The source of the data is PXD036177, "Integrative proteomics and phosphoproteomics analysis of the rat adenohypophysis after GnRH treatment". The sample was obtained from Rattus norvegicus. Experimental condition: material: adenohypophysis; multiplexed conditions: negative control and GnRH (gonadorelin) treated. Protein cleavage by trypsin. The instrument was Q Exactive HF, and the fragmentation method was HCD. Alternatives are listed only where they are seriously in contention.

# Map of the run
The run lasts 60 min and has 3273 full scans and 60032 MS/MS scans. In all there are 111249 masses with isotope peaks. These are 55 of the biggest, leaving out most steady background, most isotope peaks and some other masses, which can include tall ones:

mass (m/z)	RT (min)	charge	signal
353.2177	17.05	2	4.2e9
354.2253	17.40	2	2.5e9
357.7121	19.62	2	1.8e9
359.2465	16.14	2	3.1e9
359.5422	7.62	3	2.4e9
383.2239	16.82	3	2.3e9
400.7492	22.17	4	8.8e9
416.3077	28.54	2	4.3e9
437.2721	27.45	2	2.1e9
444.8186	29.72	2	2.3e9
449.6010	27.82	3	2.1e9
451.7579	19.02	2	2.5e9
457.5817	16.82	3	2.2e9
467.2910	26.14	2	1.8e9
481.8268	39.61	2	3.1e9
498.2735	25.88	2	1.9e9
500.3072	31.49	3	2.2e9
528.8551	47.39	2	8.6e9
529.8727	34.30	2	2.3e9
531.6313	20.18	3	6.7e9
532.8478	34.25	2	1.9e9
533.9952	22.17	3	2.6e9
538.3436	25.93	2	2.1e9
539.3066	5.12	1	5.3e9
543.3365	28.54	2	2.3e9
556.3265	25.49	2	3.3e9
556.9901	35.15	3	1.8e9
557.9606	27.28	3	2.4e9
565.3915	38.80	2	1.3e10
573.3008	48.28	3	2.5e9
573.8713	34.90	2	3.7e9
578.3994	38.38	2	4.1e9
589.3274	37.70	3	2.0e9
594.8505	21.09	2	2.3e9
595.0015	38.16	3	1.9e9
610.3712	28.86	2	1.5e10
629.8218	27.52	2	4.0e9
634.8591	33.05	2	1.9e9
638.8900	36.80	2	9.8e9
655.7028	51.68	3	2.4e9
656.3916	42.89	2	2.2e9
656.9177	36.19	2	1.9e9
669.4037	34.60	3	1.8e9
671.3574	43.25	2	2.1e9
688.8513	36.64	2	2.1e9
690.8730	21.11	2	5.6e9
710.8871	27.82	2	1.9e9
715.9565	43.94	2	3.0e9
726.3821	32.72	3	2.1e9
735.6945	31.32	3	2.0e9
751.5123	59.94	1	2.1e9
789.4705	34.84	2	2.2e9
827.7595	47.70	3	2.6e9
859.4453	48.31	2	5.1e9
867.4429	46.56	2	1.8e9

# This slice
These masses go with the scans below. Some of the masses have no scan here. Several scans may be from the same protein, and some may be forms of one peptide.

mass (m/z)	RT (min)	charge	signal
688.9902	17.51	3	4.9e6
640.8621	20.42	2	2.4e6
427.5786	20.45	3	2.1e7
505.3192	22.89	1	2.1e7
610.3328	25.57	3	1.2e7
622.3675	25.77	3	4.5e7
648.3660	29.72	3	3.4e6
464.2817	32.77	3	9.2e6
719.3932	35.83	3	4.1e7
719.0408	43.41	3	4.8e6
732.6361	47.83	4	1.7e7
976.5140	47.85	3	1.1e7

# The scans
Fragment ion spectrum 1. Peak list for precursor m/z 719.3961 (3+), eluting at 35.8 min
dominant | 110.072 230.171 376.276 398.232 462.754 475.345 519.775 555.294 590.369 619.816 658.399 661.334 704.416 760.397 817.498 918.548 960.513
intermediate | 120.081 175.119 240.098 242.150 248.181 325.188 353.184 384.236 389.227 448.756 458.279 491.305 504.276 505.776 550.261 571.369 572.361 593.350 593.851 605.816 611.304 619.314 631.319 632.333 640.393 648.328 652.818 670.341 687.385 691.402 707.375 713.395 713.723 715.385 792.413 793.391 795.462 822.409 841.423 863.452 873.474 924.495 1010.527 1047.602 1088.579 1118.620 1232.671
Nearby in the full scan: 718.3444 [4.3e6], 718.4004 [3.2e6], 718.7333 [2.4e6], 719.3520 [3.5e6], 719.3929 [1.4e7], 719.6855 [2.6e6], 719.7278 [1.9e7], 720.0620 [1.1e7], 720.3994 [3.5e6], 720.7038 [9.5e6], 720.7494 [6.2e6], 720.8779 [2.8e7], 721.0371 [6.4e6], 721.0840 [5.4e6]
Ions assigned: y1 +K[TMT6plex] at 376.276, y2 +V at 475.345, y3 +D at 590.369, y4 +N at 704.416, y5 +L at 817.498, y6 +T at 918.548, y7 +E at 1047.602, y8 +A at 1118.620, y9 +N at 1232.671, b2 +[TMT6plex]-DL at 458.279, b3 +L at 571.369, b4 +S at 658.399, b5 +H at 795.462, b5²⁺ at 398.232, b6 +E at 924.495, b6²⁺ at 462.754, b7²⁺ +N at 519.775, b8²⁺ +A at 555.294, b9²⁺ +E at 619.816, b10²⁺ +T at 670.341, b13²⁺ +LND at 841.423, y3-H2O at 572.361, y4-NH3 at 687.385, b4-H2O at 640.393, b5-H2O²⁺ at 389.227, b9-NH3²⁺ at 611.304, b10-H2O²⁺ at 661.334, p-H2O³⁺ at 713.395, p-NH3³⁺ at 713.723, immonium H at 110.072, intact tag at 230.171
Best candidate: [TMT6plex]-DLLSHENAETLNDVK[TMT6plex] [99%]
Source protein: Calcium uniporter protein (Mcu, A6K3V1)

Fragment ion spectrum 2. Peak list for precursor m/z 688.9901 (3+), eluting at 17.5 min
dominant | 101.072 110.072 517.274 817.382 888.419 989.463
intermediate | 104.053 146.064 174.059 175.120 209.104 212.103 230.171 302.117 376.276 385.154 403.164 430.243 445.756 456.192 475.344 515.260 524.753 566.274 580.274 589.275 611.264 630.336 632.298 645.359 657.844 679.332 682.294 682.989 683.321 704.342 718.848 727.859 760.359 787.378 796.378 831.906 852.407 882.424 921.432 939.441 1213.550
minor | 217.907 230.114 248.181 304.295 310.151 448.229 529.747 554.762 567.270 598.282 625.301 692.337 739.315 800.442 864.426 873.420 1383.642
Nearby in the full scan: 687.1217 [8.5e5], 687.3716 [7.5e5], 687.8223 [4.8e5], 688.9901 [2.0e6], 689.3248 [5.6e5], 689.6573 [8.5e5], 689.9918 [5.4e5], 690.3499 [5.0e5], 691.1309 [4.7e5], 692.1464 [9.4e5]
Ions assigned: y1 +R at 175.120, y4 +PTG at 430.243, y5 +S at 517.274, y6 +D at 632.298, y8 +GA at 760.359, y9 +G at 817.382, y10 +A at 888.419, y11 +T at 989.463, y13 +SH at 1213.550, y15 +GL at 1383.642, y15²⁺ at 692.337, y16²⁺ +A at 727.859, y17²⁺ +H at 796.378, y18²⁺ +A at 831.906, y19²⁺ +T at 882.424, b1 +[Acetyl]-M at 174.059, b2 +Q at 302.117, b3 +T at 403.164, b5 +AH at 611.264, b6 +A at 682.294, b7 +G at 739.315, b8 +L at 852.407, b9 +S at 939.441, b11²⁺ +HT at 589.275, y12-H2O²⁺ at 554.762, y13-H2O²⁺ at 598.282, y16-H2O²⁺ at 718.848, y17-H2O²⁺ at 787.378, y19-H2O²⁺ at 873.420, b3-H2O at 385.154, b4-H2O at 456.192, b9-H2O at 921.432, b10-H2O²⁺ at 529.747, b11-H2O²⁺ at 580.274, a1 at 146.064, p-H2O³⁺ at 682.989, p-NH3³⁺ at 683.321, internal AH at 209.104, internal QT-H2O at 212.103, internal QT at 230.114, internal TAH at 310.151, immonium Q at 101.072, immonium M at 104.053, immonium H at 110.072
Best candidate: [Acetyl]-MQTAHAGLSHTAGGADSPTGR [99%]
Source protein: L antigen family member 3 (Lage3, A6KRQ5)

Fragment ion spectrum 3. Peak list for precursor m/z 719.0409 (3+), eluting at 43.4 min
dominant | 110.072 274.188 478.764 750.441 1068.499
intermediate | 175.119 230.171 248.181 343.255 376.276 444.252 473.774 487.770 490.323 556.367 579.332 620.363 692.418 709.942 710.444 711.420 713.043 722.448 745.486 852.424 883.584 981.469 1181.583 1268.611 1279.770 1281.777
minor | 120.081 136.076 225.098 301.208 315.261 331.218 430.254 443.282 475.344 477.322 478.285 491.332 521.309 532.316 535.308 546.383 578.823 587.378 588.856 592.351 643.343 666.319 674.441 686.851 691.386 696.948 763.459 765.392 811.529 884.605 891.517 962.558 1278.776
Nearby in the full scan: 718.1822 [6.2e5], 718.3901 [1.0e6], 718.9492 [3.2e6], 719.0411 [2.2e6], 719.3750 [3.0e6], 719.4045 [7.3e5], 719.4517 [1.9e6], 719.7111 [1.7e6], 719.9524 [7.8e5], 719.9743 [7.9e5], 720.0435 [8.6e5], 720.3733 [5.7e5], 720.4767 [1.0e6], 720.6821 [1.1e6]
Ions assigned: y1 +R at 175.119, y2 +V at 274.188, y5 +NYD at 666.319, y6 +V at 765.392, y7 +S at 852.424, y8 +E at 981.469, y9 +S at 1068.499, y10 +I at 1181.583, y11 +S at 1268.611, b1 +[TMT6plex]-I at 343.255, b2 +F at 490.323, b3 +P at 587.378, b4 +Y at 750.441, b5²⁺ +H at 444.252, b6²⁺ +S at 487.770, b6-H2O²⁺ at 478.764, b7-H2O²⁺ at 535.308, b8-H2O²⁺ at 578.823, b9-H2O²⁺ at 643.343, a1 at 315.261, a4 at 722.448, p-H2O³⁺ at 713.043, internal HS at 225.098, immonium H at 110.072, immonium F at 120.081, immonium Y at 136.076, intact tag at 230.171
Best candidate: [TMT6plex]-IFPYHSISESVNYDVR [99%]
Source protein: Nuclear pore complex protein Nup133 (Nup133, D3Z8B2)

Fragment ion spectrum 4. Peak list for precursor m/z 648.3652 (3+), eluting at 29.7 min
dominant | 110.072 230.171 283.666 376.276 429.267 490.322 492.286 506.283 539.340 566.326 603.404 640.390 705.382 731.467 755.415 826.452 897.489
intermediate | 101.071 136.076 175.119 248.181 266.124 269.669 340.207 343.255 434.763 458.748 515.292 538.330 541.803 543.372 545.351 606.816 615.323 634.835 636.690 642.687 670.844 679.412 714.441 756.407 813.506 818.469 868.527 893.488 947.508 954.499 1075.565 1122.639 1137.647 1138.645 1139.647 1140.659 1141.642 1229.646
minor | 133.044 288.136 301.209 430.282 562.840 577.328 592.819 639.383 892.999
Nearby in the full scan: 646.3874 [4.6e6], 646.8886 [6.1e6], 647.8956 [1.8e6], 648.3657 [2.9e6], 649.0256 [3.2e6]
Ions assigned: y1 +K[TMT6plex] at 376.276, y2 +N at 490.322, y3 +L at 603.404, y4 +Q at 731.467, y5 +H at 868.527, y5²⁺ at 434.763, y10²⁺ at 756.407, b3 +[TMT6plex]-TTL at 545.351, b4 +C[Carbamidomethyl] at 705.382, b5 +I at 818.469, b6 +E at 947.508, b7 +Q at 1075.565, b8²⁺ +H at 606.816, b9²⁺ +Q at 670.844, y4-NH3 at 714.441, p-NH3³⁺ at 642.687, immonium Q at 101.071, immonium H at 110.072, immonium C(cam) at 133.044, intact tag at 230.171
Best candidate: [TMT6plex]-TTLC[Carbamidomethyl]IEQHQLNK[TMT6plex] [99%]
Source protein: Calcium uniporter protein (Mcu, A6K3V1)

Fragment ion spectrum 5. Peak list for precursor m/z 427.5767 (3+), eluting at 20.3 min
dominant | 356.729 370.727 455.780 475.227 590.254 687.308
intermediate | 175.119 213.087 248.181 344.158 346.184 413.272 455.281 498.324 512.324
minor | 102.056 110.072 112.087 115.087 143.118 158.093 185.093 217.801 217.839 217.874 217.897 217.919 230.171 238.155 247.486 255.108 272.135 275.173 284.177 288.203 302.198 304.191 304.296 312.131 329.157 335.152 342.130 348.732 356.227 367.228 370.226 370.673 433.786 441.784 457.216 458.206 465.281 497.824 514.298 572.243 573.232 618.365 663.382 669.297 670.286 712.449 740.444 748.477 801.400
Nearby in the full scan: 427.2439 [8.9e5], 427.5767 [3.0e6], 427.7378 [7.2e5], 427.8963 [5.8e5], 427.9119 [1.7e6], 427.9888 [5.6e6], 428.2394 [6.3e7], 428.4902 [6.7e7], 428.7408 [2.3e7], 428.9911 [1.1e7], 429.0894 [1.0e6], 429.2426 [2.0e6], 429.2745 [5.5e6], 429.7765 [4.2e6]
Ions assigned: y1 +R at 175.119, y2 +L at 288.203, y4 +PE at 514.298, y7 +SAE at 801.400, b1 +[TMT6plex]-H at 367.228, b3²⁺ +LS at 284.177, y1-NH3 at 158.093, b3-H2O²⁺ at 275.173, immonium E at 102.056, immonium H at 110.072, immonium R-NH3 at 112.087, intact tag at 230.171
Best candidate: [TMT6plex]-HLSAEPELR [90%]
Source protein: Lipase maturation factor 2 (Lmf2, A1L1J9)

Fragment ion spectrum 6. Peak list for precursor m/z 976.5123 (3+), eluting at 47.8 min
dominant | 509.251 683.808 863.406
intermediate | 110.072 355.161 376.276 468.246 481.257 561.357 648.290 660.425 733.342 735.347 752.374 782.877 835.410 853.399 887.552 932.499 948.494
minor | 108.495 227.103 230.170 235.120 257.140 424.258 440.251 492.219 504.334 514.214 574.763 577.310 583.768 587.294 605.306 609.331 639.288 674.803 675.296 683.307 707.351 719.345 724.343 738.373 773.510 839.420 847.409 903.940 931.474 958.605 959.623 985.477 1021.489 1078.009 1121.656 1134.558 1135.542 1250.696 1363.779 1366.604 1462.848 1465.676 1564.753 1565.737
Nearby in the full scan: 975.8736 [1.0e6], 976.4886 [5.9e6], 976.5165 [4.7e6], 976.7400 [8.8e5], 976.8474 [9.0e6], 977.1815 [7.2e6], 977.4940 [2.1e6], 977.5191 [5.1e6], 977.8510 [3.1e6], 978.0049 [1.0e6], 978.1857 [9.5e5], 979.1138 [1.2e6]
Ions assigned: y1 +K[TMT6plex] at 376.276, y2 +Q at 504.334, y3 +G at 561.357, y4 +V at 660.425, y5 +L at 773.510, y6 +N at 887.552, y8 +YA at 1121.656, y9 +E at 1250.696, y10 +L at 1363.779, y11 +V at 1462.848, b3 +[TMT6plex]-NHQ at 609.331, b4 +E at 738.373, b5 +D at 853.399, b8²⁺ +PSE at 583.768, b9²⁺ +E at 648.290, b10 +A at 1366.604, b10²⁺ at 683.808, b11 +V at 1465.676, b11²⁺ at 733.342, b12 +V at 1564.753, b12²⁺ at 782.877, b13²⁺ +L at 839.420, b14²⁺ +E at 903.940, b15²⁺ +Y at 985.477, b17²⁺ +AN at 1078.009, b18²⁺ +L at 1134.558, b8-H2O²⁺ at 574.763, b9-H2O²⁺ at 639.288, b10-H2O²⁺ at 674.803, b10-NH3²⁺ at 675.296, b11-H2O²⁺ at 724.343, internal PSEEA at 514.214, immonium H at 110.072, intact tag at 230.170
Best candidate: [TMT6plex]-NHQEDPSEEAVVLEYANLVGQK[TMT6plex] [99%]
Source protein: Arginyl-tRNA--protein transferase 1 (Ate1, A0A8I6AL43)

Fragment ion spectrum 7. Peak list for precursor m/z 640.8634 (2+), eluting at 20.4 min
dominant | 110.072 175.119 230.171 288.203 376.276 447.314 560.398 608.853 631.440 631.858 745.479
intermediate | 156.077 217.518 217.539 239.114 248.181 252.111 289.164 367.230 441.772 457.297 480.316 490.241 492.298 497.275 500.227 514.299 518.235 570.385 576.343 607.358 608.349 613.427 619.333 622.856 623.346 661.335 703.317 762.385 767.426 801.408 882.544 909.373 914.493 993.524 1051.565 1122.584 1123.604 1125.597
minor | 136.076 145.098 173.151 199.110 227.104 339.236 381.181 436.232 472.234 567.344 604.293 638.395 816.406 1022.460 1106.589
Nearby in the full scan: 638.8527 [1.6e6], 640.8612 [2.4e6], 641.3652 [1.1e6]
The same neutral mass as scan 5, in a different charge state and at about the same time. Recurring here: that scan's b1, y1, y2, y4 and y7.
Ions assigned: y1 +R at 175.119, y2 +L at 288.203, y4 +PE at 514.299, y7 +SAE at 801.408, y8 +L at 914.493, b1 +[TMT6plex]-H at 367.230, b2 +L at 480.316, b3 +S at 567.344, b5 +AE at 767.426, b7 +PE at 993.524, b8 +L at 1106.589, y4-NH3 at 497.275, a1 at 339.236, p-H2O²⁺ at 631.858, immonium H at 110.072, intact tag at 230.171
Best candidate: [TMT6plex]-HLSAEPELR [99%]
Source protein: Lipase maturation factor 2 (Lmf2, A1L1J9)

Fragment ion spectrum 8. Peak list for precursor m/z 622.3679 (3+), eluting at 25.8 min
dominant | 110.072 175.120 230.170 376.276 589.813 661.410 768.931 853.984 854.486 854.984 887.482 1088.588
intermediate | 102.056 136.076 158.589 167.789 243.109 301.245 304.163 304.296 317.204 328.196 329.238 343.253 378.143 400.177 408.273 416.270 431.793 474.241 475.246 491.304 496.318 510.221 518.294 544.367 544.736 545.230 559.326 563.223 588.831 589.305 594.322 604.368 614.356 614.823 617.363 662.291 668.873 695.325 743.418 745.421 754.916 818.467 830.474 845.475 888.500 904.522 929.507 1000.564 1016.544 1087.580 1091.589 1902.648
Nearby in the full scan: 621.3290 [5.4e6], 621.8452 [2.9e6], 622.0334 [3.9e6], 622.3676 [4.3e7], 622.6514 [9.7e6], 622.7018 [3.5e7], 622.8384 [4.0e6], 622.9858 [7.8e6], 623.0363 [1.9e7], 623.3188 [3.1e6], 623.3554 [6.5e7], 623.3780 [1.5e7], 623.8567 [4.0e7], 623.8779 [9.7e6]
Ions assigned: y1 +K[TMT6plex] at 376.276, y3²⁺ +K[TMT6plex]E at 431.793, y4²⁺ +E at 496.318, y7²⁺ +ESE at 668.873, y9²⁺ +SI at 768.931, b1 +[TMT6plex]-V at 329.238, b2 +S at 416.270, b5 +IES at 745.421, a1 at 301.245, immonium E at 102.056, intact tag at 230.170
Best candidate: [TMT6plex]-VSIESEEK[TMT6plex]EK[TMT6plex] [90%]
Source protein: Arginyl-tRNA--protein transferase 1 (Ate1, A0A8I6AL43)

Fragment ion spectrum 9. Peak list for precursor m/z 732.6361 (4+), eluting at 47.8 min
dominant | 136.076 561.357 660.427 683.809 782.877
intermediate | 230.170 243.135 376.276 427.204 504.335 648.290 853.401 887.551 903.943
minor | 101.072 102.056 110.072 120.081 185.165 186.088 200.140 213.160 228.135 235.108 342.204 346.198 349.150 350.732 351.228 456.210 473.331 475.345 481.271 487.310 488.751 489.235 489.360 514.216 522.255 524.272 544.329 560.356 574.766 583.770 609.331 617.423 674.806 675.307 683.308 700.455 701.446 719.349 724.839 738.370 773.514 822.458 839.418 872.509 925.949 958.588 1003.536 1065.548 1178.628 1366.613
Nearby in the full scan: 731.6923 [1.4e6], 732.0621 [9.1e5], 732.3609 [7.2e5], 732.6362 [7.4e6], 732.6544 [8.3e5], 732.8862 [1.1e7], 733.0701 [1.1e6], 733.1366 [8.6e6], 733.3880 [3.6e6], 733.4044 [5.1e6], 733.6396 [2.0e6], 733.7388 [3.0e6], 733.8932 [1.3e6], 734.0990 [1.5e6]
The same neutral mass as scan 6, at another charge and at about the same time. The peaks in common include scan 6's b13²⁺, b14²⁺, y1, y2, y3, y4, y5 and y6.
Ions assigned: y1 +K[TMT6plex] at 376.276, y2 +Q at 504.335, y3 +G at 561.357, y4 +V at 660.427, y5 +L at 773.514, y6 +N at 887.551, y7 +A at 958.588, b2 +[TMT6plex]-NH at 481.271, b3 +Q at 609.331, b4 +E at 738.370, b5 +D at 853.401, b5²⁺ at 427.204, b8²⁺ +PSE at 583.770, b9²⁺ +E at 648.290, b10 +A at 1366.613, b10²⁺ at 683.809, b12²⁺ +VV at 782.877, b13²⁺ +L at 839.418, b14²⁺ +E at 903.943, y2-NH3 at 487.310, y3-NH3 at 544.329, b8-H2O²⁺ at 574.766, b10-H2O²⁺ at 674.806, internal VL-CO at 185.165, internal AN at 186.088, internal NL-CO at 200.140, internal VL at 213.160, internal NL at 228.135, internal YA at 235.108, internal LE at 243.135, internal VLE at 342.204, internal YAN at 349.150, internal PSEEA at 514.216, immonium Q at 101.072, immonium E at 102.056, immonium H at 110.072, immonium Y at 136.076, intact tag at 230.170, b10-H2O²⁺+i at 675.307
Best candidate: [TMT6plex]-NHQEDPSEEAVVLEYANLVGQK[TMT6plex] [99%]
Source protein: Arginyl-tRNA--protein transferase 1 (Ate1, A0A8I6AL43)

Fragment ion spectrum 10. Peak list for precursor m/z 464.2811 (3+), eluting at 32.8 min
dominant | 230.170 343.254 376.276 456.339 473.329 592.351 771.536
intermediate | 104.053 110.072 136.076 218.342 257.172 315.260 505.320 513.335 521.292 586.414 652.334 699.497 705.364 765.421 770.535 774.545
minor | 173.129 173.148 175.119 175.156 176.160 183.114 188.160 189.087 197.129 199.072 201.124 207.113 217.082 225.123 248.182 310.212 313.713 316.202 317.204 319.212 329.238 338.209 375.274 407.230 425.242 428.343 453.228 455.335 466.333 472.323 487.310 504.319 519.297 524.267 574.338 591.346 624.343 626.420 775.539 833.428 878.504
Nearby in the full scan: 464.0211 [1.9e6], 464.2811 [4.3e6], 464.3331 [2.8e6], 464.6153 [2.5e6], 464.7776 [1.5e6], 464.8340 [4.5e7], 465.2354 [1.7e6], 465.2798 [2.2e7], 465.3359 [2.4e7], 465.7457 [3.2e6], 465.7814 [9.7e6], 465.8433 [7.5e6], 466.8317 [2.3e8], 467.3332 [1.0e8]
Ions assigned: y1 +K[TMT6plex] at 376.276, y2 +H at 513.335, y2²⁺ at 257.172, y3 +I at 626.420, y3²⁺ at 313.713, b2 +[TMT6plex]-YQ at 521.292, b3 +M at 652.334, b4 +I at 765.421, b5 +I at 878.504, a3 at 624.343, immonium M at 104.053, immonium H at 110.072, immonium Y at 136.076, intact tag at 230.170
Best candidate: [TMT6plex]-YQMIIHK[TMT6plex] [95%]
Source protein: Arginyl-tRNA--protein transferase 1 (Ate1, A0A8I6AL43)

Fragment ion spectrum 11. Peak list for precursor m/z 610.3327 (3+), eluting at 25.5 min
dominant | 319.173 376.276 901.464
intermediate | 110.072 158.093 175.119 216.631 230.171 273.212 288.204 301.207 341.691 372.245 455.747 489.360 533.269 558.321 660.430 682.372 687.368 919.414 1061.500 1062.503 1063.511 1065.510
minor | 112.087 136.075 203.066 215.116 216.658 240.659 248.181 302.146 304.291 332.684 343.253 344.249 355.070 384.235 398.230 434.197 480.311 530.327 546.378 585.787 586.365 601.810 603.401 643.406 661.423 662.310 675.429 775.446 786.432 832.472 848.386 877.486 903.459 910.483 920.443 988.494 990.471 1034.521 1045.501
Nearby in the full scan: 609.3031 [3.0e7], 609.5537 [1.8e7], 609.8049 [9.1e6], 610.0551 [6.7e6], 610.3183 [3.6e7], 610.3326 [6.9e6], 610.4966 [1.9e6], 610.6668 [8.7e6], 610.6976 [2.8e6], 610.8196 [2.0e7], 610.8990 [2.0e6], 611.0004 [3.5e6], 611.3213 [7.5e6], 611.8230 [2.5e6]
Ions assigned: y1 +K[TMT6plex] at 376.276, y2 +I at 489.360, y3 +N at 603.401, y4 +G at 660.430, y5 +D at 775.446, y6 +G at 832.472, y8 +DS at 1034.521, b1 +[TMT6plex]-L at 343.253, b2 +H at 480.311, b2²⁺ at 240.659, b4 +SD at 682.372, b4²⁺ at 341.691, b5²⁺ +I at 398.230, b6 +D at 910.483, b6²⁺ at 455.747, y3-NH3 at 586.365, y4-NH3 at 643.406, b4-H2O²⁺ at 332.684, b11-NH3²⁺ at 662.310, immonium H at 110.072, intact tag at 230.171
Best candidate: [TMT6plex]-LHSDIDSGDGNIK[TMT6plex] [99%]
Source protein: Cadherin 11 (Cdh11, F1MAH6)
Probable co-eluting peptide: [TMT6plex]-AAWEVDSGR (2+), giving y1 at 175.119, y3 at 319.173, b2 at 372.245, y4 at 434.197, y5 at 533.269, b3 at 558.321, b4 at 687.368, b5 at 786.432, y7 at 848.386, b6 at 901.464, b7 at 988.494

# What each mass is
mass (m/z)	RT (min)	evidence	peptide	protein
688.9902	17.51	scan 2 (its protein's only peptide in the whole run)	[Acetyl]-MQTAHAGLSHTAGGADSPTGR	Lage3 (rests on one peptide)
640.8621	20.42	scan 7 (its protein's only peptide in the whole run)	[TMT6plex]-HLSAEPELR	Lmf2 (rests on one peptide)
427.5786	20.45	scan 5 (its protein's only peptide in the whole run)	[TMT6plex]-HLSAEPELR	Lmf2 (rests on one peptide)
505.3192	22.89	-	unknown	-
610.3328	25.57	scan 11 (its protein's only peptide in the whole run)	[TMT6plex]-LHSDIDSGDGNIK[TMT6plex]	Cdh11 (rests on one peptide)
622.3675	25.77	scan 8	[TMT6plex]-VSIESEEK[TMT6plex]EK[TMT6plex]	Ate1
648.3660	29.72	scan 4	[TMT6plex]-TTLC[Carbamidomethyl]IEQHQLNK[TMT6plex]	Mcu
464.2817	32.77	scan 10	[TMT6plex]-YQMIIHK[TMT6plex]	Ate1
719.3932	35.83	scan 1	[TMT6plex]-DLLSHENAETLNDVK[TMT6plex]	Mcu
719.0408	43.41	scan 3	[TMT6plex]-IFPYHSISESVNYDVR	Nup133
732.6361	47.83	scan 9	[TMT6plex]-NHQEDPSEEAVVLEYANLVGQK[TMT6plex]	Ate1
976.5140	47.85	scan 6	[TMT6plex]-NHQEDPSEEAVVLEYANLVGQK[TMT6plex]	Ate1

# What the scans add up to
- Scans 1 and 4: 2 peptides of Calcium uniporter protein (Mcu, A6K3V1). These scans cover residues 165-179 and 187-198 of its 350 residues.
- Scans 6, 8, 9 and 10: 3 peptides of Arginyl-tRNA--protein transferase 1 (Ate1, A0A8I6AL43). These scans cover residues 149-158, 300-306 and 532-553 of its 563 residues.